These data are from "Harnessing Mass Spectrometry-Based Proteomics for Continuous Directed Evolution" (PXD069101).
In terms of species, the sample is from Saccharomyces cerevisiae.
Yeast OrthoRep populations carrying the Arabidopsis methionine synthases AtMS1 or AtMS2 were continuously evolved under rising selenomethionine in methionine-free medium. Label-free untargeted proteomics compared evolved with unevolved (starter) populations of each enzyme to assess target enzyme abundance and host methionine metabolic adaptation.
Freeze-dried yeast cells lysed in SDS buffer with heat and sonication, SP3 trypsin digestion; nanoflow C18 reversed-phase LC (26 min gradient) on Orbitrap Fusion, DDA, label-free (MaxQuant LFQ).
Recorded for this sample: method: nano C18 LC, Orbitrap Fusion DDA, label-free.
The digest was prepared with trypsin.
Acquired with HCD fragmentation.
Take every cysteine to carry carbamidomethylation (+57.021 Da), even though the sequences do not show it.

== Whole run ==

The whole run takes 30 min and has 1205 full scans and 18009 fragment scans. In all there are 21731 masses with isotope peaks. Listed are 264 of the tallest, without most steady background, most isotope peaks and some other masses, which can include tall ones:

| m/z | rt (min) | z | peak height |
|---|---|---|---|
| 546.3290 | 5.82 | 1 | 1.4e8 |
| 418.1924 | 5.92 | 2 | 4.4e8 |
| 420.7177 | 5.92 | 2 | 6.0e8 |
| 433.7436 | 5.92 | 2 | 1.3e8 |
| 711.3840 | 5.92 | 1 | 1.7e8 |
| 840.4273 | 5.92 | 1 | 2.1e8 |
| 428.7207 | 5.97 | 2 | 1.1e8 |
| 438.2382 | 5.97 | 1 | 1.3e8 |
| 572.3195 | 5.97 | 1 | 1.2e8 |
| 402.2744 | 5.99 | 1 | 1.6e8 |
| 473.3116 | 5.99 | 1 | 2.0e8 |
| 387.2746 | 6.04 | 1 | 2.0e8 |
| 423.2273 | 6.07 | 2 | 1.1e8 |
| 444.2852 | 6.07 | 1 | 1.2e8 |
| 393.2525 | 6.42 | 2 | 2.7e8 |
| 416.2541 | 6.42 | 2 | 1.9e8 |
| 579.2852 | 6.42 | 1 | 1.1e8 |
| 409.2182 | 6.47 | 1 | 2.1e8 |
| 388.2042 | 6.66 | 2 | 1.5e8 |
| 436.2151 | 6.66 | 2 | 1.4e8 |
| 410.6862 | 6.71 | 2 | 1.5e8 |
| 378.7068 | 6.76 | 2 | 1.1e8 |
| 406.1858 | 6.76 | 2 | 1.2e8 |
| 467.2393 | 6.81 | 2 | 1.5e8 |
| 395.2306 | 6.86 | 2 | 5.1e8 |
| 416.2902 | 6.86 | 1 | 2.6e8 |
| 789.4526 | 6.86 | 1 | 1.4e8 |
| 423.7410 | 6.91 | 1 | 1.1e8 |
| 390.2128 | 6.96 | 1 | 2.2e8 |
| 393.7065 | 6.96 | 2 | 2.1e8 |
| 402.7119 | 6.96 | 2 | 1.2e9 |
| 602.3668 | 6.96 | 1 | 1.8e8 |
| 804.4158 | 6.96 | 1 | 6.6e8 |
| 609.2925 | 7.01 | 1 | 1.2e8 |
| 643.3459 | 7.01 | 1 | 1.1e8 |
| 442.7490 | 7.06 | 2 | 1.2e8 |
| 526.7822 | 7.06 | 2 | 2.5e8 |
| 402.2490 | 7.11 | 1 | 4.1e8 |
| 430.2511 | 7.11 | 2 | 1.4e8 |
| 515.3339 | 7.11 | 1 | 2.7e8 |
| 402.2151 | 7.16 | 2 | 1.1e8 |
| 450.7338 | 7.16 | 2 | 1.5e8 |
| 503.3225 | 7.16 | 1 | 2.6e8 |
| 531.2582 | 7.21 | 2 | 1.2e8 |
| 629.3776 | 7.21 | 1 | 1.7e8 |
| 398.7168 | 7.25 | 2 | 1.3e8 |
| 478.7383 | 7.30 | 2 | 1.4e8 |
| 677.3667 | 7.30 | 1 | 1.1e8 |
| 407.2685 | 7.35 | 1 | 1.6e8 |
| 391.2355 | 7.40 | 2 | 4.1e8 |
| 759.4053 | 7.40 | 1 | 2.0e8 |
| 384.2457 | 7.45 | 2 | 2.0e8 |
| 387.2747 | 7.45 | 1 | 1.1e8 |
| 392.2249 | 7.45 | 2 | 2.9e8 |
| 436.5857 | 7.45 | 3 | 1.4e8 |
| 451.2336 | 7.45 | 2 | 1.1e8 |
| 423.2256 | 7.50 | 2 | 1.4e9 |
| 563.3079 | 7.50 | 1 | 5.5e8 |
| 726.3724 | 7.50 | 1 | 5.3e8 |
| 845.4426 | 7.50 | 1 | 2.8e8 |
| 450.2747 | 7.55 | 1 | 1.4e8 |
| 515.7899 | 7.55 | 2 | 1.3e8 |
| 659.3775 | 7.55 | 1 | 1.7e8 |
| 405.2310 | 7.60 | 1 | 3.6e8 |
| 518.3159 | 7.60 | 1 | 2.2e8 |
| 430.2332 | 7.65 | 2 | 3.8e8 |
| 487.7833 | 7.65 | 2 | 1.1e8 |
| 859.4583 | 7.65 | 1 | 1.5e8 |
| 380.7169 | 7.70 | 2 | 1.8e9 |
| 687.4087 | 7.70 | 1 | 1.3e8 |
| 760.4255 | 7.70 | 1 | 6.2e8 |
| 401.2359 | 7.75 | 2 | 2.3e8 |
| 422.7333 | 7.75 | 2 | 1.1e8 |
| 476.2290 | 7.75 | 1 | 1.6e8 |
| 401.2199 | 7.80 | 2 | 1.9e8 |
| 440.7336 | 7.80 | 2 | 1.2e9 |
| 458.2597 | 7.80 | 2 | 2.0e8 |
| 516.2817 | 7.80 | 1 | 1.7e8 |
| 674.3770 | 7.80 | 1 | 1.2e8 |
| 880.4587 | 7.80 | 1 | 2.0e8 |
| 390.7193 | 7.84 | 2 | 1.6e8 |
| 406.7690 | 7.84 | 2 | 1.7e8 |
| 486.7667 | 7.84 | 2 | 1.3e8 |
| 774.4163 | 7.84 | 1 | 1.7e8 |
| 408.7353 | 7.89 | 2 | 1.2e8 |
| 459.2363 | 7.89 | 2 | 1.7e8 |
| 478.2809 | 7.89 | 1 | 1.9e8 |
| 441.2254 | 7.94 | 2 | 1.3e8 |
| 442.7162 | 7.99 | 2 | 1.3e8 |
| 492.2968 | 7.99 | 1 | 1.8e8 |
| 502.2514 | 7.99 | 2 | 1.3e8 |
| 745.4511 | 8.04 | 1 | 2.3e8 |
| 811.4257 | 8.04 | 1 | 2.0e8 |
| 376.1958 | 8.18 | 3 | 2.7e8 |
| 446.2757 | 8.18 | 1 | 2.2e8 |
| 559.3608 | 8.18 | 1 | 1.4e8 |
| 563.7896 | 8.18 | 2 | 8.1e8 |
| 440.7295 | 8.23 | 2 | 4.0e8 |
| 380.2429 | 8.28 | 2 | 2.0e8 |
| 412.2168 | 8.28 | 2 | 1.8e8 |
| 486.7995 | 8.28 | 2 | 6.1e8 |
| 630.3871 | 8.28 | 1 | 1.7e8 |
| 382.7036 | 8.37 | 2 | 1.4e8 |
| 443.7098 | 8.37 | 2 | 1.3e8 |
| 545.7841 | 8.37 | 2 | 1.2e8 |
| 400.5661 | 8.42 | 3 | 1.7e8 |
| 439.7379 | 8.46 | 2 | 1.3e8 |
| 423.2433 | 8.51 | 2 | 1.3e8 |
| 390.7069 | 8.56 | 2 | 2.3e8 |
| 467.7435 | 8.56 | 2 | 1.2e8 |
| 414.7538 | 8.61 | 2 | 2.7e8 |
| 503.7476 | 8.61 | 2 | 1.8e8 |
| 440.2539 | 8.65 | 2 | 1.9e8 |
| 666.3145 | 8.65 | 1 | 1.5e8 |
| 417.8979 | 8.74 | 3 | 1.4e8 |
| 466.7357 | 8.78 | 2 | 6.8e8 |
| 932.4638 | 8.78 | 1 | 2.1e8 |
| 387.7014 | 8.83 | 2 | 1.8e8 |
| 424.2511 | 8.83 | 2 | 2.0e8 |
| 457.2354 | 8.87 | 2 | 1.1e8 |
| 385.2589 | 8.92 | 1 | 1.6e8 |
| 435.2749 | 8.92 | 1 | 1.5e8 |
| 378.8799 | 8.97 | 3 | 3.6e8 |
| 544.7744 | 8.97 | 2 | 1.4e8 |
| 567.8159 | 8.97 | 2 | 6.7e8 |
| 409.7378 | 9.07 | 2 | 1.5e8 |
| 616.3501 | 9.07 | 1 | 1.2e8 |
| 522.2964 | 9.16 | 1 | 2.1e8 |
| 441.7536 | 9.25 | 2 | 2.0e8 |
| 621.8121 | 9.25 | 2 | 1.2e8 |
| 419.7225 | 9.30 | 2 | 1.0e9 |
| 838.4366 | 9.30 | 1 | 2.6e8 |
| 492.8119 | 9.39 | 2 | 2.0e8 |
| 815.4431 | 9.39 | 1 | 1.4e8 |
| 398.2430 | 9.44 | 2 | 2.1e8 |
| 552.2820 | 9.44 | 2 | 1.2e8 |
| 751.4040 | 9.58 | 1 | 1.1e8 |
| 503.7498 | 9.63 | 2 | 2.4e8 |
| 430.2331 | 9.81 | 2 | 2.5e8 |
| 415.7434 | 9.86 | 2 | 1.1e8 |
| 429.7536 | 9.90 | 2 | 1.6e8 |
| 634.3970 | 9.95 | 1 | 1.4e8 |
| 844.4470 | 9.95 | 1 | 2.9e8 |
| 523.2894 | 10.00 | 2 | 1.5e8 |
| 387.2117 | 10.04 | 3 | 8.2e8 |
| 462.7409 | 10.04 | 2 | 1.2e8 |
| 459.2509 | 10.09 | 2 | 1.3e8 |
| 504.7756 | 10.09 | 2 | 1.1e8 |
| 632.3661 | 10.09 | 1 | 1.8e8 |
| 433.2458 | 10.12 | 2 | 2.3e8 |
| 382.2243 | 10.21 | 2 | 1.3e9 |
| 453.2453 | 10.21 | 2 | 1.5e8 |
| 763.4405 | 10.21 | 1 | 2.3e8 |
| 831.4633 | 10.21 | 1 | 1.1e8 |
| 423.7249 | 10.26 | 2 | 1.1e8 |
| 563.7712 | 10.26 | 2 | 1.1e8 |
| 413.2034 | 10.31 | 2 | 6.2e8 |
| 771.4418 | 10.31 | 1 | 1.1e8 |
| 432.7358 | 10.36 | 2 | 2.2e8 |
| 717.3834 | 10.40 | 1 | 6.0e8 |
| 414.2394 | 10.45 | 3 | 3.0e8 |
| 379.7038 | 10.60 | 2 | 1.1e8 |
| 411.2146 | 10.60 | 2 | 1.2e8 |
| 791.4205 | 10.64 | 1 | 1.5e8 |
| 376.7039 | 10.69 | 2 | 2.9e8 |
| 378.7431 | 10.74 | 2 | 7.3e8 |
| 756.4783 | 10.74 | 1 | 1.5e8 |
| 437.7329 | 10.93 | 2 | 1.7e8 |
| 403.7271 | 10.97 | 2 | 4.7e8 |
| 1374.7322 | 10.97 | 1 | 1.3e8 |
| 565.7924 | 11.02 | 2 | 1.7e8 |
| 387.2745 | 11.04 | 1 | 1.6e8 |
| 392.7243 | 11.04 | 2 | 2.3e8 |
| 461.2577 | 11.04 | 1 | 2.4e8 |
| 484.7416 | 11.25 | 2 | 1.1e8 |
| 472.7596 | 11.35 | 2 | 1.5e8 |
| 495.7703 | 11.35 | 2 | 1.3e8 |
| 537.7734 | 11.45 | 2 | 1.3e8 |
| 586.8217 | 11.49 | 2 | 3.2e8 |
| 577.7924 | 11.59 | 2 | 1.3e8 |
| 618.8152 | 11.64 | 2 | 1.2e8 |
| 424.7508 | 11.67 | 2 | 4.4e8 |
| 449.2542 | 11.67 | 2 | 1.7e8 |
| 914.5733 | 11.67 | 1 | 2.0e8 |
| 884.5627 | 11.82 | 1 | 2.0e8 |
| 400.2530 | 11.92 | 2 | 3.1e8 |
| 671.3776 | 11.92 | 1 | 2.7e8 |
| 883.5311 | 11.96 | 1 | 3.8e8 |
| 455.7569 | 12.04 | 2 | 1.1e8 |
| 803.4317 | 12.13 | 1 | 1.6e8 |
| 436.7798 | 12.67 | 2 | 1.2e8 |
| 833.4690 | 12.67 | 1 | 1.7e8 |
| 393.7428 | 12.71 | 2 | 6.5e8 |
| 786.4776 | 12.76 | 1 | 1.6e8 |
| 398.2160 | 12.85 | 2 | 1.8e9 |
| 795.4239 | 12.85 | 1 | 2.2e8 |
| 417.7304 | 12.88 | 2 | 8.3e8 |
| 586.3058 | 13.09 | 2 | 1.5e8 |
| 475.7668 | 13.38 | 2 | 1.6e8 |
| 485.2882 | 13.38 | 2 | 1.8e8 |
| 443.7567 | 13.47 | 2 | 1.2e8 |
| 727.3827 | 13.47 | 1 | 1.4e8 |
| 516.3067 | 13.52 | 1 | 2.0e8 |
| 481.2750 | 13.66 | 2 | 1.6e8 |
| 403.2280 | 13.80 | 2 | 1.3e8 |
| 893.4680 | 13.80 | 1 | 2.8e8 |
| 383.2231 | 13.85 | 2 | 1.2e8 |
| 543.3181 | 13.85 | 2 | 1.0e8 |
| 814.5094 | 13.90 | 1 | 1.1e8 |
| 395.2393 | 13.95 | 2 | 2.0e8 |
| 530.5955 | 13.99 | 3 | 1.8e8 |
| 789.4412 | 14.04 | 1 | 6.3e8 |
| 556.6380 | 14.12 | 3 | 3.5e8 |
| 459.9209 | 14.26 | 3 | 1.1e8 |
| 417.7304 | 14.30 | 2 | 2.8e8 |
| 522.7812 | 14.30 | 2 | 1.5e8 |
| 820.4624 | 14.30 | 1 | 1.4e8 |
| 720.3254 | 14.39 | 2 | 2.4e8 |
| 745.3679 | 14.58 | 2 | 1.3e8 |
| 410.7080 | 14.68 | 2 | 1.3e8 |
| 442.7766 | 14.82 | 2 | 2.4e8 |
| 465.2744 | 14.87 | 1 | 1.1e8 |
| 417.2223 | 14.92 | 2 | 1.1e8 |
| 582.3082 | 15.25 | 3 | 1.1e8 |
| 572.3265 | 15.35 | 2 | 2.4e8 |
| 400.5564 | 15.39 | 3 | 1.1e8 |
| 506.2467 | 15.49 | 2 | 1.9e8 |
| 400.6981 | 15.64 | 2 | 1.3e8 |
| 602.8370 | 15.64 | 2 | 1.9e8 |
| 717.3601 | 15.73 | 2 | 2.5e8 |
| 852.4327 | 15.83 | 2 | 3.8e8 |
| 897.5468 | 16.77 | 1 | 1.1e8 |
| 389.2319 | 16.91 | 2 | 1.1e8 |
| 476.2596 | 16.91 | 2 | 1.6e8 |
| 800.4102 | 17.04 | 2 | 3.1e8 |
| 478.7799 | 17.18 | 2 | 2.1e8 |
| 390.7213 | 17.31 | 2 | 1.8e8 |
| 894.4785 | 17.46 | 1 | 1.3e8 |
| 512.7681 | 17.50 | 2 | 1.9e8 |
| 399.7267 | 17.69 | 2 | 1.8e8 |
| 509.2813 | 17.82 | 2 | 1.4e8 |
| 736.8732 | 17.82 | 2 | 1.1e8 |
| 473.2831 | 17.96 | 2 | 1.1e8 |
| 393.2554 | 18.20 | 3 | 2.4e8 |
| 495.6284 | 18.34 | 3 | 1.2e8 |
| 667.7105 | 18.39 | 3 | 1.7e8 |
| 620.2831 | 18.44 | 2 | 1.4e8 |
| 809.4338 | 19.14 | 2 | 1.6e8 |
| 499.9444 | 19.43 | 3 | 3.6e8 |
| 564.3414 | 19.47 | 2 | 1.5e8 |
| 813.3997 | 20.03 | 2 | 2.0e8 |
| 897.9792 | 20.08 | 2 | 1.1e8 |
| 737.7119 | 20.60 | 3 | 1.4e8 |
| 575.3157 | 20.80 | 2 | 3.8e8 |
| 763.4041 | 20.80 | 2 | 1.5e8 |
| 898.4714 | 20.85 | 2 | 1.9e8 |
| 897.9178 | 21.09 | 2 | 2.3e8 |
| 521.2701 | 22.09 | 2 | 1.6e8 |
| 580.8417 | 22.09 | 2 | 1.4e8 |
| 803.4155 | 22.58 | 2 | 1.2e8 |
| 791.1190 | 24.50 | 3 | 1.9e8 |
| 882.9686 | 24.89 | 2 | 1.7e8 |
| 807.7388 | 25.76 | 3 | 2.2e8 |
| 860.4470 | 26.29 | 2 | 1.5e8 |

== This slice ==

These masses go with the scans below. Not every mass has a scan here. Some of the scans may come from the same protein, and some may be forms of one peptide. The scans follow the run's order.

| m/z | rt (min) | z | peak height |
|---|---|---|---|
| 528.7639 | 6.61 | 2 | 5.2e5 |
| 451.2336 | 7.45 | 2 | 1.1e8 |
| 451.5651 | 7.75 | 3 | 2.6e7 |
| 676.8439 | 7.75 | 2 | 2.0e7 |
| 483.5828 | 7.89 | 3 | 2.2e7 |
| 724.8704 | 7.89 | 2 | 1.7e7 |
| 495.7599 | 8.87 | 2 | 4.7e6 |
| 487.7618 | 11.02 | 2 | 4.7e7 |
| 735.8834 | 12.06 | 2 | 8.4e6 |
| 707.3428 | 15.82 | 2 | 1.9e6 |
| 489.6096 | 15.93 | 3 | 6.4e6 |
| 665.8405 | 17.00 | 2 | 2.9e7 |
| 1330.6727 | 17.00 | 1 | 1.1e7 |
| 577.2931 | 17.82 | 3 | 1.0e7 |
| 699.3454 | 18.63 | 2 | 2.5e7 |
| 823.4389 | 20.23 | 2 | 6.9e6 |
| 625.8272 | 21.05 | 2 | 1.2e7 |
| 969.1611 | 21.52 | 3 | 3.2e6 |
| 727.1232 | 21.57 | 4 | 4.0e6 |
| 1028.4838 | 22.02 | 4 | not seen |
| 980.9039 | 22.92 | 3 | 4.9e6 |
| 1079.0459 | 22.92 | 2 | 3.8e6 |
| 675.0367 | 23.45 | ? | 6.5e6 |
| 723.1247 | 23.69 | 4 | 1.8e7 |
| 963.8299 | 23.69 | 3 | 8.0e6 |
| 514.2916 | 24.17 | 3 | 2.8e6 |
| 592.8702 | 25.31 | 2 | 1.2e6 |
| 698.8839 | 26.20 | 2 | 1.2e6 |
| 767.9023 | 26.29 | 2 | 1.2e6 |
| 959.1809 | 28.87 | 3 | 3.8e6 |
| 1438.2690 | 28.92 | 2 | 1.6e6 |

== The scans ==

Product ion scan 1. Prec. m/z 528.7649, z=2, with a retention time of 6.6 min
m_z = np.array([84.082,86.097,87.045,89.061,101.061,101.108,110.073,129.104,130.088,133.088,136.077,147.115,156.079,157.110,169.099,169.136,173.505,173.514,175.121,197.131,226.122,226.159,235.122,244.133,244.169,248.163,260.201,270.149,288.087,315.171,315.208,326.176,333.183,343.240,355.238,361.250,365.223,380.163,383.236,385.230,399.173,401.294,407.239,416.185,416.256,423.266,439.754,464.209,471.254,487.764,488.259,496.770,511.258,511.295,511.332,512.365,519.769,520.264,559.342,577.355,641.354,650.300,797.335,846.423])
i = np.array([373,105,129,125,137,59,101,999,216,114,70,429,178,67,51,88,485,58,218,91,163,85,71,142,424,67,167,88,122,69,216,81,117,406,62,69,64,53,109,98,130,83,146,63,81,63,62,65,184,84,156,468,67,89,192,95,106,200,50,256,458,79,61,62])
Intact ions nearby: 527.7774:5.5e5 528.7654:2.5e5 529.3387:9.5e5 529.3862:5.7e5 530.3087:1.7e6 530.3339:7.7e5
Annotation: 147.12 y1 +K | 260.20 y2 +L | 407.24 y3 +M[Oxidation] | 641.35 y5 +PH | 385.23 y6²⁺ +K | 471.25 y8²⁺ +GD | 288.09 b3 +N[Deamidated]GD | 416.19 b4 +K | 650.30 b6 +PH | 797.34 b7 +M[Oxidation] | 399.17 b7²⁺ | 129.10 y1-H2O | 130.09 y1-NH3 | 343.24 y3-CH4SO | 577.36 y5-CH4SO | 846.42 b8-CH4SO | 496.77 precursor-CH4SO²⁺ | 519.77 precursor-H2O²⁺ | 84.08 imm K-NH3 | 86.10 imm L/I | 101.11 imm K | 110.07 imm H
Interpretation: N[Deamidated]GDKPHM[Oxidation]LK
ID confidence: 99%
From: Large ribosomal subunit protein eL6A (RPL6A, Q02326)

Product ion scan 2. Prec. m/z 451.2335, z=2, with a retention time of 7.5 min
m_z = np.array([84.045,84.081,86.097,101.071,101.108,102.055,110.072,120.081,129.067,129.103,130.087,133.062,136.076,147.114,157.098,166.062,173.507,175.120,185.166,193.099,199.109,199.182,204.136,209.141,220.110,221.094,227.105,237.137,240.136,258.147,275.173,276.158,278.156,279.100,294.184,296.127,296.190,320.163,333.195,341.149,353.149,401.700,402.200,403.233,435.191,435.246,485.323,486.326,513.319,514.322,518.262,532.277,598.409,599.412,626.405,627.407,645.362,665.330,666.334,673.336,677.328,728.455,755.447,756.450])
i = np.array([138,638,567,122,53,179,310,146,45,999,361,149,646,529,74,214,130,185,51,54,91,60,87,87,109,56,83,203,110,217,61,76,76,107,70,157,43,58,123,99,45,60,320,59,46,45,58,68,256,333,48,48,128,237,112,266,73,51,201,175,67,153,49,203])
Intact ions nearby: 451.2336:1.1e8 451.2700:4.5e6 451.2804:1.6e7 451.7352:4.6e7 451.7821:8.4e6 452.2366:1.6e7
Annotation: 147.11 y1 +K | 204.14 y2 +G | 275.17 y3 +A | 403.23 y4 +Q | 518.26 y5 +D | 665.33 y6 +F | 401.70 y7²⁺ +H | 237.14 b2 +VH | 129.10 y1-H2O | 130.09 y1-NH3 | 258.15 y3-NH3 | 209.14 a2 | 84.05 imm Q-NH3 | 84.08 imm K-NH3 | 101.07 imm Q | 101.11 imm K | 110.07 imm H | 120.08 imm F
Interpretation: VHFDQAGK
ID confidence: 99%
From: Large ribosomal subunit protein eL13B (RPL13B, P40212) (or a close relative)

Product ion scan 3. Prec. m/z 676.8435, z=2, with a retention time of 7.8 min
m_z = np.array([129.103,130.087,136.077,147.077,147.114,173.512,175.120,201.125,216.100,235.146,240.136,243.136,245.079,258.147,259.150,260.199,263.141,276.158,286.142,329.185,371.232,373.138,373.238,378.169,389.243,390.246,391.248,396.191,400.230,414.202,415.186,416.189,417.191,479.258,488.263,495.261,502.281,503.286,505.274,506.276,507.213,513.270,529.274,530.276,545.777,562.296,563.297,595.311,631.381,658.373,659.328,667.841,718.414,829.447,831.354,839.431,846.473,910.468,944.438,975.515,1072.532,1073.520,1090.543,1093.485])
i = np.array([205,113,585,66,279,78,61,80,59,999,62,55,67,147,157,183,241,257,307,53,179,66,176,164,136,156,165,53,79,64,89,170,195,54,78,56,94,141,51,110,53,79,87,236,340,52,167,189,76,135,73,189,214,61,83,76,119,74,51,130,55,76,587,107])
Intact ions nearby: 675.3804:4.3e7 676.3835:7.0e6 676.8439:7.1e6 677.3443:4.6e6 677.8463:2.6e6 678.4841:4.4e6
Annotation: 147.11 y1 +K | 260.20 y2 +L | 389.24 y3 +E | 503.29 y4 +N | 631.38 y5 +K | 718.41 y6 +S | 846.47 y7 +Q | 975.52 y8 +E | 488.26 y8²⁺ | 1090.54 y9 +D | 545.78 y9²⁺ | 595.31 y10²⁺ +V | 263.14 b2 +YV | 378.17 b3 +D | 507.21 b4 +E | 1093.49 b9 | 129.10 y1-H2O | 130.09 y1-NH3 | 371.23 y3-H2O | 829.45 y7-NH3 | 479.26 y8-H2O²⁺ | 1072.53 y9-H2O | 1073.52 y9-NH3 | 417.19 b7-NH3²⁺ | 235.15 a2 | 667.84 precursor-H2O²⁺ | 216.10 internal-QS | 243.14 internal-EL | 245.08 internal-DE | 373.14 internal-DEQ | 136.08 imm Y
Interpretation: YVDEQSKNELK
ID confidence: 99%
From: Small ribosomal subunit protein uS9A (RPS16A, P0CX51)

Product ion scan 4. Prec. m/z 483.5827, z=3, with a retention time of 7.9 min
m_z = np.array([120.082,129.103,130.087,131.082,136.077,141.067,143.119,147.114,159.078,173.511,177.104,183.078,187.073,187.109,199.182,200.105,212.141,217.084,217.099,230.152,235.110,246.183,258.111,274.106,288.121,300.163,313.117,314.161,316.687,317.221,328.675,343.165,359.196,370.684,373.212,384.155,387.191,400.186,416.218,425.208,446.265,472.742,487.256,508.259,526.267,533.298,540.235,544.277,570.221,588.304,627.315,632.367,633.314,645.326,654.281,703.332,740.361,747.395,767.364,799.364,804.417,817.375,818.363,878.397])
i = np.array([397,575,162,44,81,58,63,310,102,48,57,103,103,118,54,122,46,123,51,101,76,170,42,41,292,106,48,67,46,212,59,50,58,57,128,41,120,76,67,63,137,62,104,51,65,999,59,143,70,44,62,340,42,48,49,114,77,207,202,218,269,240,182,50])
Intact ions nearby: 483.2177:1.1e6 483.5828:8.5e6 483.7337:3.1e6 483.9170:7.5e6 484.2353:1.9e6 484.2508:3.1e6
Annotation: 147.11 y1 +K | 246.18 y2 +V | 317.22 y3 +A | 446.27 y4 +E | 533.30 y5 +S | 632.37 y6 +V | 316.69 y6²⁺ | 747.40 y7 +D | 804.42 y8 +G | 230.15 b2 +TK | 416.22 b4 +GE | 487.26 b5 +A | 544.28 b6 +G | 645.33 b7 +T | 817.38 b9 +GD | 129.10 y1-H2O | 130.09 y1-NH3 | 472.74 y10-H2O²⁺ | 508.26 y11-H2O²⁺ | 212.14 b2-H2O | 526.27 b6-H2O | 627.32 b7-H2O | 314.16 b7-H2O²⁺ | 343.17 b8-NH3²⁺ | 799.36 b9-H2O | 400.19 b9-H2O²⁺ | 131.08 internal-GT-CO | 141.07 internal-GT-H2O | 159.08 internal-GT | 187.07 internal-GE | 187.11 internal-VS | 217.08 internal-SE | 258.11 internal-GEA | 274.11 internal-TGD | 288.12 internal-SEA | 387.19 internal-VSEA
Interpretation: TKGEAGTGDVSEAVK
ID confidence: 99%
From: Pyridoxal 5'-phosphate synthase subunit SNZ1 (SNZ1, Q03148) (or a close relative)

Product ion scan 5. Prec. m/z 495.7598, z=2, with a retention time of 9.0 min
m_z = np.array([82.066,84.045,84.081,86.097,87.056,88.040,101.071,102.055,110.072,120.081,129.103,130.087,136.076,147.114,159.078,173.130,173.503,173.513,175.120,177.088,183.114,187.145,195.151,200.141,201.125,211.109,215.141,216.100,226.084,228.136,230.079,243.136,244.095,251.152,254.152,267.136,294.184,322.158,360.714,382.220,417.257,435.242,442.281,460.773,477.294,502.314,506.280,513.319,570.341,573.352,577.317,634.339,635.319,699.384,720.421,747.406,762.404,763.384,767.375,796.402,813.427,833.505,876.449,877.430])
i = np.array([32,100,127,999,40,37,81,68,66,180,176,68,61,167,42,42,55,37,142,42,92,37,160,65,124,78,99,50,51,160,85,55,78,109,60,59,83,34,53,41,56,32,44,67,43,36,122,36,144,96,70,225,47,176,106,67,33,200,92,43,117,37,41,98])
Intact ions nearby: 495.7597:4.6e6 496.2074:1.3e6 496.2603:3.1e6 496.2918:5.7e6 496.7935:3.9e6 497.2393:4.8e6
Annotation: 175.12 y1 +R | 435.24 y3 +M[Oxidation]I | 506.28 y4 +A | 577.32 y5 +A | 634.34 y6 +G | 763.38 y7 +E | 877.43 y8 +N | 228.14 b2 +IN | 442.28 y4-CH4SO | 513.32 y5-CH4SO | 570.34 y6-CH4SO | 699.38 y7-CH4SO | 813.43 y8-CH4SO | 211.11 b2-NH3 | 200.14 a2 | 84.05 imm E-H2O | 86.10 imm L/I | 87.06 imm N | 102.06 imm E
Interpretation: INEGAAM[Oxidation]IR
ID confidence: 99%
From: Pyridoxal 5'-phosphate synthase subunit SNZ1 (SNZ1, Q03148) (or a close relative)

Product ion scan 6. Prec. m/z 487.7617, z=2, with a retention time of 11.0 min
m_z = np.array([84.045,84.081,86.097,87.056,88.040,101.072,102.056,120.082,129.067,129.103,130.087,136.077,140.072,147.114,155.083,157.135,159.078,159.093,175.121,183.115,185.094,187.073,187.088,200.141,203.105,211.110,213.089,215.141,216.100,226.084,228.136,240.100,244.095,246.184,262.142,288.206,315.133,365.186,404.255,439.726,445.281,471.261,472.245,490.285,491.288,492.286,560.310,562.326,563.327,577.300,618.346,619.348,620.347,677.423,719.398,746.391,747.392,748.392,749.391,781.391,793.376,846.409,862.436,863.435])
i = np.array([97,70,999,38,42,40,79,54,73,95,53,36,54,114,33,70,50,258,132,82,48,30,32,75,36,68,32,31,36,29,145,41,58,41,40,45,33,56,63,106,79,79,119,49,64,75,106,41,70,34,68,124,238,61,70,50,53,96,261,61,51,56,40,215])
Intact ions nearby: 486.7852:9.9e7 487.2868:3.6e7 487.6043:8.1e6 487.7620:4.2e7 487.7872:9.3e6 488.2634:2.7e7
Compared with scan 5, the neutral mass is about 16.00 Da lighter. The peaks in common include scan 5's b2 and y1. Moved by the same mass: scan 5's y4 to 490.29, y6 to 618.35, y7 to 747.39.
Annotation: 175.12 y1 +R | 288.21 y2 +I | 490.29 y4 +AM | 618.35 y6 +GA | 747.39 y7 +E | 228.14 b2 +IN | 211.11 b2-NH3 | 200.14 a2 | 84.05 imm E-H2O | 86.10 imm L/I | 87.06 imm N | 102.06 imm E
Interpretation: INEGAAMIR
ID confidence: 99%
From: Pyridoxal 5'-phosphate synthase subunit SNZ1 (SNZ1, Q03148) (or a close relative)

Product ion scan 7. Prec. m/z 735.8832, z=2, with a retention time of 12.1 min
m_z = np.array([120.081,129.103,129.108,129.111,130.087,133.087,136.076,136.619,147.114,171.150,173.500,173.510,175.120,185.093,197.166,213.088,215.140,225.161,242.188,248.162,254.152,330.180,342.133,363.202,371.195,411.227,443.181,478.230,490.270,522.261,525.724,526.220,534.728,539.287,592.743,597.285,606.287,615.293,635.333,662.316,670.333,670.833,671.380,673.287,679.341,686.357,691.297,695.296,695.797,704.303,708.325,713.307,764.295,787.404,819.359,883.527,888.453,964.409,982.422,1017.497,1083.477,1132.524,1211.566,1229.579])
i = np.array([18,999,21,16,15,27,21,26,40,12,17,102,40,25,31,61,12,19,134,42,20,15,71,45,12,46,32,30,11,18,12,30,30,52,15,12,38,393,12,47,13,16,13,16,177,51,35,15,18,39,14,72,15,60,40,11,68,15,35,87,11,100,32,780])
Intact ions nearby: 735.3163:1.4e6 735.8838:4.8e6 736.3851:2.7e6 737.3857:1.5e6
Annotation: 147.11 y1 +K | 248.16 y2 +T | 411.23 y3 +Y | 539.29 y4 +Q | 686.36 y5 +F | 787.40 y6 +T | 888.45 y7 +T | 1017.50 y8 +E | 1132.52 y9 +D | 1229.58 y10 +P | 615.29 y10²⁺ | 679.34 y11²⁺ +K | 242.19 b2 +IK | 129.10 y1-H2O | 130.09 y1-NH3 | 522.26 y4-NH3 | 1211.57 y10-H2O | 606.29 y10-H2O²⁺ | 670.33 y11-H2O²⁺ | 670.83 y11-NH3²⁺ | 225.16 b2-NH3 | 185.09 internal-PD-CO | 213.09 internal-PD | 342.13 internal-PDE | 443.18 internal-PDET | 478.23 internal-TTFQ | 691.30 internal-PDETTF | 120.08 imm F | 136.08 imm Y
Interpretation: IKPDETTFQYTK
ID confidence: 99%
From: 3-isopropylmalate dehydratase (LEU1, P07264)

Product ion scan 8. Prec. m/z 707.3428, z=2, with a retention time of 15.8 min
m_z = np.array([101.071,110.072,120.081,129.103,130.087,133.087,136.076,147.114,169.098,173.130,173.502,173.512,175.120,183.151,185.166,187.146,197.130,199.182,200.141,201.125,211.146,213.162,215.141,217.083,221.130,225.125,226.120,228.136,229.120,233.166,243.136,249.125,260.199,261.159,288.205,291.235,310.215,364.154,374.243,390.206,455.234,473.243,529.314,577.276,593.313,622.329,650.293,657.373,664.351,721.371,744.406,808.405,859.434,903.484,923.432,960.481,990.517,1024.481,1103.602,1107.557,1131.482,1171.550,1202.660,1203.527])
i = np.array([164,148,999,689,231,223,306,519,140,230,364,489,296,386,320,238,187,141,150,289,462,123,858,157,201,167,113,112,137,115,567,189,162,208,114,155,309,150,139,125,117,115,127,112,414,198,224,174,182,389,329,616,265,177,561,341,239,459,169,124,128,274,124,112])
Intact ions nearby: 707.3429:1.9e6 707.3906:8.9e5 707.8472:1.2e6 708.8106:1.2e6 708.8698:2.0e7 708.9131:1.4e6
Annotation: 175.12 y1 +R | 288.21 y2 +I | 593.31 y5 +GTM[Oxidation] | 664.35 y6 +A | 721.37 y7 +G | 808.41 y8 +S | 923.43 y9 +D | 1024.48 y10 +T | 1171.55 y11 +F | 243.14 b2 +EL | 390.21 b3 +F | 529.31 y5-CH4SO | 657.37 y7-CH4SO | 744.41 y8-CH4SO | 859.43 y9-CH4SO | 960.48 y10-CH4SO | 1107.56 y11-CH4SO | 577.28 y11-H2O²⁺ | 225.13 b2-H2O | 473.24 b4-H2O | 215.14 a2 | 364.15 internal-FTD | 120.08 imm F
Interpretation: ELFTDSGAGTM[Oxidation]IR
ID confidence: 99%
From: Protein ARG5,6, mitochondrial (ARG5,6, Q01217)

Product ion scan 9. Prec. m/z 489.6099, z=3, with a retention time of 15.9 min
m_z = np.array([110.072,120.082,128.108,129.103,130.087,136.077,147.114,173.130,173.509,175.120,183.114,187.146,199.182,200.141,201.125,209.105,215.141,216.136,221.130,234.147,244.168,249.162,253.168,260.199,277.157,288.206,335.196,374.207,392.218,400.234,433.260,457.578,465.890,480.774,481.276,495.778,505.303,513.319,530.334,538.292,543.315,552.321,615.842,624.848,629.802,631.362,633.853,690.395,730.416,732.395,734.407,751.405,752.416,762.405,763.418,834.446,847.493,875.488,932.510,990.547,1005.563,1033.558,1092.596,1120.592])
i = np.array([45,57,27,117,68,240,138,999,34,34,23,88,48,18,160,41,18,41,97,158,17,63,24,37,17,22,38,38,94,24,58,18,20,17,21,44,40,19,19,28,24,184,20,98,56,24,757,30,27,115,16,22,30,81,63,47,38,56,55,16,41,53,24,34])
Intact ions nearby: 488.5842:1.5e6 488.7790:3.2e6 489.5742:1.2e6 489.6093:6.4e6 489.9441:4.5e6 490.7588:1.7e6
Annotation: no ion series assigned
Interpretation: unidentified

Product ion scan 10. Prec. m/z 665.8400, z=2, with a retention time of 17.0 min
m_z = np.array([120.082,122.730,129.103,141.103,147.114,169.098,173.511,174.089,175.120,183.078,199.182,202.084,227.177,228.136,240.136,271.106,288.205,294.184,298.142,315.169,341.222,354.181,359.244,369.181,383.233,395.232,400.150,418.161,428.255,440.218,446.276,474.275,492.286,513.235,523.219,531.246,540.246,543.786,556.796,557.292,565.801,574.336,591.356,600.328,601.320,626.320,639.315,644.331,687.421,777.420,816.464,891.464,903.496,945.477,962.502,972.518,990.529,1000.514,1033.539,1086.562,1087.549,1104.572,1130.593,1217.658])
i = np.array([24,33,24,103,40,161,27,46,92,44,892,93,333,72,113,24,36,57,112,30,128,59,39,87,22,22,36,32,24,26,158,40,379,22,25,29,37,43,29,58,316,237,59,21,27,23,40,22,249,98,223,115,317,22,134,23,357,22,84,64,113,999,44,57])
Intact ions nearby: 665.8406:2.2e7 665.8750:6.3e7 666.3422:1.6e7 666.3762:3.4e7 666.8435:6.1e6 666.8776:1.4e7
Annotation: 147.11 y1 +K | 294.18 y2 +F | 395.23 y3 +T | 492.29 y4 +P | 591.36 y5 +V | 777.42 y7 +GE | 891.46 y8 +N | 962.50 y9 +A | 1033.54 y10 +A | 1130.59 y11 +P | 565.80 y11²⁺ | 601.32 y12²⁺ +A | 298.14 b3 +[Acetyl]-SAP | 369.18 b4 +A | 440.22 b5 +A | 129.10 y1-H2O | 474.28 y4-H2O | 945.48 y9-NH3 | 556.80 y11-H2O²⁺ | 557.29 y11-NH3²⁺ | 183.08 b2-H2O | 240.14 internal-APA | 354.18 internal-PAAN | 540.25 internal-PAANGE | 120.08 imm F
Interpretation: [Acetyl]-SAPAANGEVPTFK
ID confidence: 99%
From: GTP-binding nuclear protein GSP1/CNR1 (GSP1, P32835)

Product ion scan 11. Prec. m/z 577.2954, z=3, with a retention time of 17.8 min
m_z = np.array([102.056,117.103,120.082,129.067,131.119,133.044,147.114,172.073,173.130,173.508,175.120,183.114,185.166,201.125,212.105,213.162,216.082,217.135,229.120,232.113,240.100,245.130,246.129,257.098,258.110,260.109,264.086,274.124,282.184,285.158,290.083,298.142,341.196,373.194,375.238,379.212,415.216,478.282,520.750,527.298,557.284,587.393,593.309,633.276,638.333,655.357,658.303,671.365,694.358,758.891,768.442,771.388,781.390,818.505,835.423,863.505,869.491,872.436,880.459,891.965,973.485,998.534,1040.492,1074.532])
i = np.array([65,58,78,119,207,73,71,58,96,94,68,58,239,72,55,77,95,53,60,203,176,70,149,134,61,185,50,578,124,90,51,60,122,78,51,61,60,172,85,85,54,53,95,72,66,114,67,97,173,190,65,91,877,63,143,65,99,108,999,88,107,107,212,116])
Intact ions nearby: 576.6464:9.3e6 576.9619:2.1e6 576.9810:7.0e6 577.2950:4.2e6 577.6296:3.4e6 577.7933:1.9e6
Annotation: 147.11 y1 +K | 341.20 y3 +HG | 527.30 y5 +SV | 655.36 y6 +Q | 768.44 y7 +I | 869.49 y8 +T | 998.53 y9 +E | 671.37 y12²⁺ +PFV | 260.11 b2 +VC | 633.28 b5 +EPF | 638.33 y6-NH3 | 232.11 a2 | 102.06 imm E | 120.08 imm F | 133.04 imm C(cam)
Interpretation: VCEPFVETIQSVHGK
ID confidence: 99%
From: Protein ARG5,6, mitochondrial (ARG5,6, Q01217)

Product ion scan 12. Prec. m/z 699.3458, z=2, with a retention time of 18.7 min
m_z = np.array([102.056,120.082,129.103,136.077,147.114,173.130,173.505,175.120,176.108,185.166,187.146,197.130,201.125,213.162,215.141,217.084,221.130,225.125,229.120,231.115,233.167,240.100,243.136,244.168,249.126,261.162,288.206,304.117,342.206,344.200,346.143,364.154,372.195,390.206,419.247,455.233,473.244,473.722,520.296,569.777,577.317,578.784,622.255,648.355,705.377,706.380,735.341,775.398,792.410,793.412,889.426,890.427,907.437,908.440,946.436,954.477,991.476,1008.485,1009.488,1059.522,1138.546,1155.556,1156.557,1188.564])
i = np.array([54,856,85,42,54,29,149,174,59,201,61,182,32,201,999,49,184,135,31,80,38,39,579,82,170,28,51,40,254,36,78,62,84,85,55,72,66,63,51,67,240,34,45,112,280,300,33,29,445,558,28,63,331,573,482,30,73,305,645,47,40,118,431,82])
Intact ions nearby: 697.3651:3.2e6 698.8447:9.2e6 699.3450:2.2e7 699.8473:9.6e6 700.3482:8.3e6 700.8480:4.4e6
Relative to scan 8, this peptide measures about 15.99 Da lighter. Shared peaks include that scan's b2, b3, y1 and y2. Moved by the same mass: that scan's y5 to 577.32, y6 to 648.36, y7 to 705.38, y8 to 792.41, y9 to 907.44.
Annotation: 175.12 y1 +R | 288.21 y2 +I | 419.25 y3 +M | 520.30 y4 +T | 577.32 y5 +G | 648.36 y6 +A | 705.38 y7 +G | 792.41 y8 +S | 907.44 y9 +D | 1008.49 y10 +T | 1155.56 y11 +F | 243.14 b2 +EL | 390.21 b3 +F | 889.43 y9-H2O | 225.13 b2-H2O | 372.20 b3-H2O | 473.24 b4-H2O | 102.06 a1 | 215.14 a2 | 217.08 internal-TD | 221.13 internal-FT-CO | 231.12 internal-FT-H2O | 233.17 internal-LF-CO | 249.13 internal-FT | 261.16 internal-LF | 304.12 internal-TDS | 346.14 internal-FTD-H2O | 364.15 internal-FTD | 120.08 imm F
Interpretation: ELFTDSGAGTMIR
ID confidence: 99%
From: Protein ARG5,6, mitochondrial (ARG5,6, Q01217)

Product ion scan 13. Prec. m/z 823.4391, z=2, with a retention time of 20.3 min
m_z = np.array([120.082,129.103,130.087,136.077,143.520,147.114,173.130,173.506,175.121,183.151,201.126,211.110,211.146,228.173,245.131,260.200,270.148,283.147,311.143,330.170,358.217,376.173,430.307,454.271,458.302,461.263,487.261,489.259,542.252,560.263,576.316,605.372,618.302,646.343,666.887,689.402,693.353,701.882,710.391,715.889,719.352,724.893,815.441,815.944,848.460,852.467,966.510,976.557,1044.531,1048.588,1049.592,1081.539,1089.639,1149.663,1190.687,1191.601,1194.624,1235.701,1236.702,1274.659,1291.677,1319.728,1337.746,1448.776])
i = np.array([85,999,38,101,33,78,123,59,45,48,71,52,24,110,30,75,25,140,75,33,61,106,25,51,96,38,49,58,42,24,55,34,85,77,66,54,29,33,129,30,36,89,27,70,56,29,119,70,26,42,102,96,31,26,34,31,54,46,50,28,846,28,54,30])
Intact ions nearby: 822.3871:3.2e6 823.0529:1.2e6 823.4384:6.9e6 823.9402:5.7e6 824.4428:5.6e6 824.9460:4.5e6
Annotation: 147.11 y1 +K | 260.20 y2 +I | 430.31 y4 +AV | 1048.59 y9 | 311.14 b2 +YF | 129.10 y1-H2O | 130.09 y1-NH3 | 283.15 a2 | 120.08 imm F | 136.08 imm Y
Interpretation: YFTSVSQQQFAVIK
ID confidence: 90%
From: Protein ARG5,6, mitochondrial (ARG5,6, Q01217)

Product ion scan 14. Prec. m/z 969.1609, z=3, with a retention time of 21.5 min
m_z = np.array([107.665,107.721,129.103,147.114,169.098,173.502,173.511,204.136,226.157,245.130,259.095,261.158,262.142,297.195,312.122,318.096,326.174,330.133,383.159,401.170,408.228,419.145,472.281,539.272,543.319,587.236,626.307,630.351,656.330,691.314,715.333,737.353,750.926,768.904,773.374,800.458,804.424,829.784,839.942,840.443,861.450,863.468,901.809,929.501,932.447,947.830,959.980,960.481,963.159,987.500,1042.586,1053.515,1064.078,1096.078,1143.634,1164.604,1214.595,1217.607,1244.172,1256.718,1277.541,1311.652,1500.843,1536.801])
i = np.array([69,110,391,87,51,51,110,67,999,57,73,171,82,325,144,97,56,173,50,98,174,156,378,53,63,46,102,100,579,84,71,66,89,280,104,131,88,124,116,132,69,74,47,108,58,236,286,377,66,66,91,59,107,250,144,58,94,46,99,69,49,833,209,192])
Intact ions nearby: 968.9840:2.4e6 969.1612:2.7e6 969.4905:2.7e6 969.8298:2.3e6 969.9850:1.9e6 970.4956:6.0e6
Annotation: 147.11 y1 +K | 262.14 y2 +D | 472.28 y4 +PL | 543.32 y5 +A | 630.35 y6 +S | 800.46 y8 +GI | 929.50 y9 +E | 1042.59 y10 +L | 1143.63 y11 +T | 1256.72 y12 +L | 1500.84 y14 +PF | 750.93 y14²⁺ | 1096.08 y21²⁺ | 1244.17 y24²⁺ +PAK | 863.47 y25³⁺ +T | 901.81 y26³⁺ +D | 318.10 b3 +SDD | 419.15 b4 +T | 587.24 b6 +PA | 715.33 b7 +K | 1277.54 b13 | 932.45 b18²⁺ | 1053.52 b20²⁺ +LE | 1217.61 b24²⁺ | 129.10 y1-H2O | 1064.08 y21-CH4SO²⁺ | 947.83 precursor-CH4SO³⁺ | 963.16 precursor-H2O³⁺ | 297.20 internal-PAK | 326.17 internal-PLD
Interpretation: SDDTPAKPSSSGM[Oxidation]KPFLTLEGISAPLDK
ID confidence: 98%
From: 3-isopropylmalate dehydratase (LEU1, P07264)

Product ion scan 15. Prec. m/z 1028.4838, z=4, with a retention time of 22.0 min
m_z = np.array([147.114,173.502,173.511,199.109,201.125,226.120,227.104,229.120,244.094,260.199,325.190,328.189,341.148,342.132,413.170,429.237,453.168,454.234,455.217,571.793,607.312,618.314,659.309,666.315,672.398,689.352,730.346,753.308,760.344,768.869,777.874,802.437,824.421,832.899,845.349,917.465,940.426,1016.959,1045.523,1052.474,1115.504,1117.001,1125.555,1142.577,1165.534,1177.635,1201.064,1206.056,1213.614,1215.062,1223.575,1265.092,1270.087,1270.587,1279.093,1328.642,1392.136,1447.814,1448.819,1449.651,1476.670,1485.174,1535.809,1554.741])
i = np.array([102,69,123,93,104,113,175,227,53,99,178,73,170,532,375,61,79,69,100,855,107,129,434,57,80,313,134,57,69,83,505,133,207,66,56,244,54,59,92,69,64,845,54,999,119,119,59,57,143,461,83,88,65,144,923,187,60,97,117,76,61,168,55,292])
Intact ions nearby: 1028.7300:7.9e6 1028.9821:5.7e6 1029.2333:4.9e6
Annotation: 147.11 y1 +K | 260.20 y2 +L | 618.31 y5 +NDE | 689.35 y6 +A | 802.44 y7 +I | 917.47 y8 +D | 1045.52 y9 +Q | 1142.58 y10 +P | 571.79 y10²⁺ | 1213.61 y11 +A | 607.31 y11²⁺ | 1328.64 y12 +D | 1554.74 y14 +PE | 777.87 y14²⁺ | 229.12 b2 +VE | 328.19 b3 +V | 429.24 b4 +T | 760.34 b7 +SED | 1016.96 b18²⁺ | 1052.47 b19²⁺ +A | 1117.00 b20²⁺ +E | 1165.53 b21²⁺ +P | 1215.06 b22²⁺ +V | 1279.09 b23²⁺ +Q | 1392.14 b25²⁺ +PE | 1449.65 b26²⁺ +D | 1485.17 b27²⁺ +A | 1125.56 y10-NH3 | 768.87 y14-H2O²⁺ | 832.90 y15-H2O²⁺ | 1206.06 b22-H2O²⁺ | 1270.09 b23-H2O²⁺ | 1270.59 b23-NH3²⁺ | 1476.67 b27-NH3²⁺ | 201.13 a2 | 199.11 internal-EP-CO | 226.12 internal-QP | 227.10 internal-EP | 244.09 internal-QD | 325.19 internal-PVQ | 341.15 internal-PQD | 342.13 internal-PED | 413.17 internal-PEDA | 454.23 internal-EPVQ | 666.32 internal-PVQPED
Interpretation: VEVTSEDEKELESAAYDHAEPVQPEDAPQDIANDELK
ID confidence: 99%
From: 3-isopropylmalate dehydratase (LEU1, P07264)

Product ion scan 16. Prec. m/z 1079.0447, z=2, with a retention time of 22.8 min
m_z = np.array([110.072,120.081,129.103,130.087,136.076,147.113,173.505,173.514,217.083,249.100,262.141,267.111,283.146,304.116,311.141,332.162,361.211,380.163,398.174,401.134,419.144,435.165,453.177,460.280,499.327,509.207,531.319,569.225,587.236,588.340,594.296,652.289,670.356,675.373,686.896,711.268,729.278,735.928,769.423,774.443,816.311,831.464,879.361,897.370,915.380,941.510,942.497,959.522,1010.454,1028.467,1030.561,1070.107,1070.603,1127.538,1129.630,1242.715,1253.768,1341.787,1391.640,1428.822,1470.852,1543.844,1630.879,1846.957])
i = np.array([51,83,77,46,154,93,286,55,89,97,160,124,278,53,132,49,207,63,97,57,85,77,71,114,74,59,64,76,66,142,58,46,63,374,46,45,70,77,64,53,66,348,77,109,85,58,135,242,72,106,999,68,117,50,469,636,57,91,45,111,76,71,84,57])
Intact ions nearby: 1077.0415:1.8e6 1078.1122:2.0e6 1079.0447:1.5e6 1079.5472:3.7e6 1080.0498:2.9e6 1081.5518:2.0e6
Annotation: 147.11 y1 +K | 262.14 y2 +D | 361.21 y3 +V | 460.28 y4 +V | 531.32 y5 +A | 588.34 y6 +G | 675.37 y7 +S | 774.44 y8 +V | 831.46 y9 +G | 959.52 y10 +Q | 1030.56 y11 +A | 1129.63 y12 +V | 1242.72 y13 +L | 1341.79 y14 +V | 1428.82 y15 +S | 1543.84 y16 +D | 1630.88 y17 +S | 1846.96 y19 +SE | 311.14 b2 +YF | 398.17 b3 +S | 729.28 b6 +ESD | 816.31 b7 +S | 915.38 b8 +V | 1028.47 b9 +L | 1127.54 b10 +V | 129.10 y1-H2O | 130.09 y1-NH3 | 941.51 y10-H2O | 942.50 y10-NH3 | 380.16 b3-H2O | 509.21 b4-H2O | 711.27 b6-H2O | 897.37 b8-H2O | 1010.45 b9-H2O | 283.15 a2 | 217.08 internal-SE | 304.12 internal-SES | 419.14 internal-SESD | 120.08 imm F | 136.08 imm Y
Interpretation: YFSESDSVLVAQGVSGAVVDK
ID confidence: 99%
From: Inosine-5'-monophosphate dehydrogenase 3 (IMD3, P50095) (or a close relative)

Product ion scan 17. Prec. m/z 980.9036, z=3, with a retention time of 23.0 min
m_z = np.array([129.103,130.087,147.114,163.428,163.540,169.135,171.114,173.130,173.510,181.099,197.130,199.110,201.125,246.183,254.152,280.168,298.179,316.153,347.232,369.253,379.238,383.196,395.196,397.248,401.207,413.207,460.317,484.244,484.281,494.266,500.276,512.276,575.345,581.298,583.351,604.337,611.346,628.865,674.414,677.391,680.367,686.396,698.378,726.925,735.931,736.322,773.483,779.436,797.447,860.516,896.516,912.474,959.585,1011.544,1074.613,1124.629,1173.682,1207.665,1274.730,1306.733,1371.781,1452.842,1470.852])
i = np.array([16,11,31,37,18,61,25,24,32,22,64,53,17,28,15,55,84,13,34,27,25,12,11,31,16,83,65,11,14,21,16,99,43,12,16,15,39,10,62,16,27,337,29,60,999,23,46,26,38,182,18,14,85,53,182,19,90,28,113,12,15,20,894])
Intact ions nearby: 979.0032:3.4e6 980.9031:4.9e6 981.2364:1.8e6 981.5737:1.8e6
Annotation: 147.11 y1 +K | 347.23 y3 +IS | 460.32 y4 +L | 201.13 b2 +VT | 129.10 y1-H2O | 130.09 y1-NH3 | 173.13 a2 | 1470.85 precursor²⁺
Interpretation: VTQNNPKPIFLKFEKVYHPSILISK
ID confidence: 75%

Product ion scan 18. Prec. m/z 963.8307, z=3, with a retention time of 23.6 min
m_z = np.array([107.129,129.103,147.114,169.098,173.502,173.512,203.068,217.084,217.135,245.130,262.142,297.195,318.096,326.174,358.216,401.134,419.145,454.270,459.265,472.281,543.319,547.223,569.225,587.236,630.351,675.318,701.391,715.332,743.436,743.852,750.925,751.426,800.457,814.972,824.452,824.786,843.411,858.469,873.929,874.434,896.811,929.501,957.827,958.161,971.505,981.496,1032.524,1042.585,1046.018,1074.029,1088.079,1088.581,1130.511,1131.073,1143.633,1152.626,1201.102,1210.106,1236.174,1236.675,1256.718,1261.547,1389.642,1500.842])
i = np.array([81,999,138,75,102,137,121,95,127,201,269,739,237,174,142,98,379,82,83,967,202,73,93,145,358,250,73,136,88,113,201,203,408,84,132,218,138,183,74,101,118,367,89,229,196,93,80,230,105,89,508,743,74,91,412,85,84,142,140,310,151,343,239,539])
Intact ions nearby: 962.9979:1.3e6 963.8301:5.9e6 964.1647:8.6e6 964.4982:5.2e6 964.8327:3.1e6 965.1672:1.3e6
Relative to scan 14, this peptide measures about 15.99 Da lighter. Recurring here: scan 14's y6, y8, y9, y10, y11, y12, y14 and y14²⁺. Moved by the same mass, divided by the ion's charge: scan 14's b13 to 1261.55, y21²⁺ to 1088.08, y24²⁺ to 1236.17.
Annotation: 147.11 y1 +K | 262.14 y2 +D | 472.28 y4 +PL | 543.32 y5 +A | 630.35 y6 +S | 743.44 y7 +I | 800.46 y8 +G | 929.50 y9 +E | 1042.59 y10 +L | 1143.63 y11 +T | 1256.72 y12 +L | 1500.84 y14 +PF | 750.93 y14²⁺ | 814.97 y15²⁺ +K | 1088.08 y21²⁺ | 1236.17 y24²⁺ +PAK | 203.07 b2 +SD | 318.10 b3 +D | 419.15 b4 +T | 587.24 b6 +PA | 715.33 b7 +K | 1130.51 b12 | 1261.55 b13 +M | 1389.64 b14 +K | 743.85 b15²⁺ +P | 873.93 b17²⁺ +FL | 1074.03 b21²⁺ | 129.10 y1-H2O | 454.27 y4-H2O | 401.13 b4-H2O | 569.23 b6-H2O | 1201.10 b24-NH3²⁺ | 957.83 precursor-H2O³⁺ | 958.16 precursor-NH3³⁺ | 169.10 internal-PA | 217.08 internal-DT | 217.14 internal-PF-CO | 245.13 internal-PF | 297.20 internal-PAK | 326.17 internal-PLD | 358.22 internal-PFL | 459.27 internal-PFLT | 547.22 internal-PSSSGM | 701.39 internal-PFLTLE | 751.43 y14²⁺+i | 874.43 b17²⁺+i | 1088.58 y21²⁺+i | 1236.68 y24²⁺+i
Interpretation: SDDTPAKPSSSGMKPFLTLEGISAPLDK
ID confidence: 99%
From: 3-isopropylmalate dehydratase (LEU1, P07264)

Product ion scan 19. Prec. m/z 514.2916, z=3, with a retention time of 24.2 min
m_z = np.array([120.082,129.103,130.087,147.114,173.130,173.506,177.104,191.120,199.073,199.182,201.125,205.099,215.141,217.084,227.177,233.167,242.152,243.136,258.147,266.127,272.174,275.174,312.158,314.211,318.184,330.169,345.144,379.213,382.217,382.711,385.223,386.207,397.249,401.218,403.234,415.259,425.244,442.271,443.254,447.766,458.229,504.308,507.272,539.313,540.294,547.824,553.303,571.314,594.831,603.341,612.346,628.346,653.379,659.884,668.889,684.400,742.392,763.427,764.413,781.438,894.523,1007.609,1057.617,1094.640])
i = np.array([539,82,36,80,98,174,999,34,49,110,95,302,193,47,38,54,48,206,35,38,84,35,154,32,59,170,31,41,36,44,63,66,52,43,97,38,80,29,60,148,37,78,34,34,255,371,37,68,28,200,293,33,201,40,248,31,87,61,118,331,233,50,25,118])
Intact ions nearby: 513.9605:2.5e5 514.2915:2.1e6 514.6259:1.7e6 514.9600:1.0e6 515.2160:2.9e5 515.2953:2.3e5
Annotation: 147.11 y1 +K | 275.17 y2 +Q | 403.23 y3 +Q | 540.29 y4 +H | 653.38 y5 +L | 781.44 y6 +Q | 894.52 y7 +I | 447.77 y7²⁺ | 1007.61 y8 +L | 504.31 y8²⁺ | 1094.64 y9 +S | 547.82 y9²⁺ | 612.35 y10²⁺ +E | 668.89 y11²⁺ +L | 205.10 b2 +GF | 318.18 b3 +L | 129.10 y1-H2O | 130.09 y1-NH3 | 258.15 y2-NH3 | 385.22 y3-H2O | 386.21 y3-NH3 | 764.41 y6-NH3 | 382.71 y6-NH3²⁺ | 539.31 y9-NH3²⁺ | 603.34 y10-H2O²⁺ | 659.88 y11-H2O²⁺ | 177.10 a2 | 173.13 internal-SL-CO | 199.07 internal-ES-H2O | 199.18 internal-LI-CO | 201.13 internal-SL | 215.14 internal-LE-CO | 217.08 internal-ES | 227.18 internal-LI | 242.15 internal-IQ | 243.14 internal-LE | 266.13 internal-HQ | 312.16 internal-LES-H2O | 314.21 internal-SLI | 330.17 internal-LES | 379.21 internal-QLH | 442.27 internal-SLIQ | 443.25 internal-LESL | 507.27 internal-QLHQ | 120.08 imm F
Interpretation: GFLESLIQLHQQK
ID confidence: 99%
From: Phosphoribosylformylglycinamidine synthase (ADE6, P38972)

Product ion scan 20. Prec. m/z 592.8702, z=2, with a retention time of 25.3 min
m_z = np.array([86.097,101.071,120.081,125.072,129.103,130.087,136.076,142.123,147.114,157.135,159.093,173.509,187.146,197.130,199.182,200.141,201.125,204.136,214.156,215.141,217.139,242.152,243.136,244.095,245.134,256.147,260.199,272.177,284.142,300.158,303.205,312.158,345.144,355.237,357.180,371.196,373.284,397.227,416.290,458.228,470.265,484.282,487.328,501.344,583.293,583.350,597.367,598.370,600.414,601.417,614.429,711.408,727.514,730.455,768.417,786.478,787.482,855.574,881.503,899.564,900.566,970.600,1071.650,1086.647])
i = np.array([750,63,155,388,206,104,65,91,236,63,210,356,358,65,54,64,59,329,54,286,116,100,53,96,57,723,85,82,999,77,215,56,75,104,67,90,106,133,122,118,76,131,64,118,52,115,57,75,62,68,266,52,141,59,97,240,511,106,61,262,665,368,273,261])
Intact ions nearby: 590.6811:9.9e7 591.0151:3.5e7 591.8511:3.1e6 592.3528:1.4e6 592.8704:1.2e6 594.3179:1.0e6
Annotation: 147.11 y1 +K | 260.20 y2 +L | 373.28 y3 +L | 501.34 y4 +Q | 614.43 y5 +L | 727.51 y6 +I | 855.57 y7 +Q | 970.60 y8 +D | 1071.65 y9 +T | 215.14 b2 +IT | 458.23 b4 +DQ | 129.10 y1-H2O | 130.09 y1-NH3 | 197.13 b2-H2O | 312.16 b3-H2O | 187.15 a2 | 345.14 internal-TDQ | 355.24 internal-QIL | 357.18 internal-DQI | 470.27 internal-DQIL | 86.10 imm L/I | 101.07 imm Q
Interpretation: ITDQILQLLK
ID confidence: 99%
From: Exosome complex component RRP45 (RRP45, Q05636)

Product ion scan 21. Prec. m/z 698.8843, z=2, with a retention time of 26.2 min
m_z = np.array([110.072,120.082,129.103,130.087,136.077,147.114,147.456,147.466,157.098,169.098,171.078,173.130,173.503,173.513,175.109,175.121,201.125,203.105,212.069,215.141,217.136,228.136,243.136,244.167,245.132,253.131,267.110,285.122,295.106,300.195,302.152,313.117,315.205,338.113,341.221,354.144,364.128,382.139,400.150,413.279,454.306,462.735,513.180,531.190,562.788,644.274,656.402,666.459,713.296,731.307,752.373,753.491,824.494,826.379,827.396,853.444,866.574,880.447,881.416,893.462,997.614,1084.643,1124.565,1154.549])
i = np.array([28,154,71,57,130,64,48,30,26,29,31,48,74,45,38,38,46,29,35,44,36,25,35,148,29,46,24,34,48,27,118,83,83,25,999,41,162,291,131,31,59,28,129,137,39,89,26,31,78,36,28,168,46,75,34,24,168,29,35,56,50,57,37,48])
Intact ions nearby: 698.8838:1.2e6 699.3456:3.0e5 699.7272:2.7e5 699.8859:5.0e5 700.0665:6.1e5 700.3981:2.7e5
Annotation: 147.11 y1 +K | 244.17 y2 +P | 341.22 y3 +P | 454.31 y4 +I | 666.46 y6 +LV | 753.49 y7 +S | 866.57 y8 +I | 997.61 y9 +M | 1084.64 y10 +S | 212.07 b3 +GN[Ammonia-loss]G | 313.12 b4 +T | 400.15 b5 +S | 531.19 b6 +M | 644.27 b7 +I | 731.31 b8 +S | 129.10 y1-H2O | 130.09 y1-NH3 | 295.11 b4-H2O | 382.14 b5-H2O | 513.18 b6-H2O | 713.30 b8-H2O | 826.38 b9-H2O | 285.12 a4 | 173.13 internal-IS-CO | 201.13 internal-IS | 245.13 internal-MI | 300.20 internal-SLV | 413.28 internal-ISLV
Interpretation: GN[Ammonia-loss]GTSMISLVIPPK
ID confidence: 70%
From: Eukaryotic peptide chain release factor subunit 1 (SUP45, P12385), if the peptide is right

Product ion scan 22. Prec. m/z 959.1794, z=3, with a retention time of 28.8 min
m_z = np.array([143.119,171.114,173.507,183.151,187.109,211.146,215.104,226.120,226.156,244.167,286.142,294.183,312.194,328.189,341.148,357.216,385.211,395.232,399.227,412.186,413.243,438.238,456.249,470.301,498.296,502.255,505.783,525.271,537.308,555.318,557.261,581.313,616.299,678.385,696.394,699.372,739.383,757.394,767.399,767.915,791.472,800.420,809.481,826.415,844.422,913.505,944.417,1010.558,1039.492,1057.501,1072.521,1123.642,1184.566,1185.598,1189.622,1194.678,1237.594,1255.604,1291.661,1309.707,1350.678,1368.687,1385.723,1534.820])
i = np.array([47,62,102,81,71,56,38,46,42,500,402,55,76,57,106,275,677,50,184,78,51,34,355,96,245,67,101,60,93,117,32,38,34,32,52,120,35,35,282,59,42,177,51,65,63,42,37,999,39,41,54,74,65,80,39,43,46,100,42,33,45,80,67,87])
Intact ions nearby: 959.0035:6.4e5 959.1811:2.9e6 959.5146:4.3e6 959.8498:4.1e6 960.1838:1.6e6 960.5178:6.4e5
Annotation: 244.17 y2 +PK | 456.25 y4 +PD | 555.32 y5 +V | 699.37 y7 +GS | 800.42 y8 +T | 913.51 y9 +I | 1010.56 y10 +P | 505.78 y10²⁺ | 1123.64 y11 +L | 1194.68 y12 +A | 1309.71 y13 +D | 1534.82 y15 +PQ | 767.92 y15²⁺ | 1189.62 y23²⁺ | 171.11 b2 +AV | 286.14 b3 +D | 385.21 b4 +V | 498.30 b5 +I | 696.39 b7 +PT | 809.48 b8 +I | 226.16 y2-H2O | 438.24 y4-H2O | 537.31 y5-H2O | 678.39 b7-H2O | 791.47 b8-H2O | 143.12 a2 | 357.22 a4 | 470.30 a5 | 183.15 internal-IP-CO | 187.11 internal-SV | 211.15 internal-IP | 215.10 internal-VD | 226.12 internal-PQ | 294.18 internal-IPT-H2O | 312.19 internal-IPT | 328.19 internal-DVI | 341.15 internal-PQD | 412.19 internal-PQDA | 413.24 internal-PTIT | 525.27 internal-PQDAL
Interpretation: AVDVIPTITWGTSPQDALPITGSVPDPK
ID confidence: 99%
From: 3-isopropylmalate dehydratase (LEU1, P07264)

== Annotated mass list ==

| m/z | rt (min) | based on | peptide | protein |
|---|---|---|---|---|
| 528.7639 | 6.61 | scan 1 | N[Deamidated]GDKPHM[Oxidation]LK | RPL6A |
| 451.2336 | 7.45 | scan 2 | VHFDQAGK | RPL13B (or a close relative) |
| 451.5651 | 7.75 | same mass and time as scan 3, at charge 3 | YVDEQSKNELK | RPS16A |
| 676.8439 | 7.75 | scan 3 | YVDEQSKNELK | RPS16A |
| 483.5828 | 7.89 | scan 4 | TKGEAGTGDVSEAVK | SNZ1 (or a close relative) |
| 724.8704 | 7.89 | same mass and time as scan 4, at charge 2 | TKGEAGTGDVSEAVK | SNZ1 (or a close relative) |
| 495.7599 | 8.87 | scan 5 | INEGAAM[Oxidation]IR | SNZ1 (or a close relative) |
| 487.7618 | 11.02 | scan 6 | INEGAAMIR | SNZ1 (or a close relative) |
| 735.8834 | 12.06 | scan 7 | IKPDETTFQYTK | LEU1 |
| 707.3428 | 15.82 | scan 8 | ELFTDSGAGTM[Oxidation]IR | ARG5,6 |
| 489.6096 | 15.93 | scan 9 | unassigned | - |
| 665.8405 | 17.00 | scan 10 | [Acetyl]-SAPAANGEVPTFK | GSP1 |
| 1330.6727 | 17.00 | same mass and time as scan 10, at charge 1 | [Acetyl]-SAPAANGEVPTFK | GSP1 |
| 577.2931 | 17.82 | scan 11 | VCEPFVETIQSVHGK | ARG5,6 |
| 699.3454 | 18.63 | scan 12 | ELFTDSGAGTMIR | ARG5,6 |
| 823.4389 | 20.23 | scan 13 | YFTSVSQQQFAVIK | ARG5,6 |
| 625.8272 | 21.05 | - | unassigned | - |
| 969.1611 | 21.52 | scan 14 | SDDTPAKPSSSGM[Oxidation]KPFLTLEGISAPLDK | LEU1 |
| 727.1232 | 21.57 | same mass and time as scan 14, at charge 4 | SDDTPAKPSSSGM[Oxidation]KPFLTLEGISAPLDK | LEU1 |
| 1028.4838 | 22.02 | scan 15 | VEVTSEDEKELESAAYDHAEPVQPEDAPQDIANDELK | LEU1 |
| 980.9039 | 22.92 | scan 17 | VTQNNPKPIFLKFEKVYHPSILISK (uncertain) | - |
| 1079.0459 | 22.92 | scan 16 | YFSESDSVLVAQGVSGAVVDK | IMD3 (or a close relative) |
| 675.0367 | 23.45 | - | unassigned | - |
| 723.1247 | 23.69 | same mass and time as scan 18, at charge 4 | SDDTPAKPSSSGMKPFLTLEGISAPLDK | LEU1 |
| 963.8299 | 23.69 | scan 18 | SDDTPAKPSSSGMKPFLTLEGISAPLDK | LEU1 |
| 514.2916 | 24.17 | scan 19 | GFLESLIQLHQQK | ADE6 |
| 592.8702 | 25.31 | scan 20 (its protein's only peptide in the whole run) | ITDQILQLLK | RRP45 (rests on one peptide) |
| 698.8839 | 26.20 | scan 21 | GN[Ammonia-loss]GTSMISLVIPPK (uncertain) | SUP45, if the peptide is right |
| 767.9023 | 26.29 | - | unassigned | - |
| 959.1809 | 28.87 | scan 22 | AVDVIPTITWGTSPQDALPITGSVPDPK | LEU1 |
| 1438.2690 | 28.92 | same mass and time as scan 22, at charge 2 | AVDVIPTITWGTSPQDALPITGSVPDPK | LEU1 |

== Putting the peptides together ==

- Scans 4, 5 and 6: 2 peptides of Pyridoxal 5'-phosphate synthase subunit SNZ1 (SNZ1, Q03148). These scans cover residues 138-161 of its 297 residues. Each could also come from a close relative.
- Scans 7, 14, 15, 18 and 22: 4 peptides of 3-isopropylmalate dehydratase (LEU1, P07264). These scans cover residues 246-257, 294-321, 491-527 and 533-560 of its 779 residues.
- Scans 8, 11, 12 and 13: 3 peptides of Protein ARG5,6, mitochondrial (ARG5,6, Q01217). These scans cover residues 90-103, 337-349 and 619-633 of its 863 residues.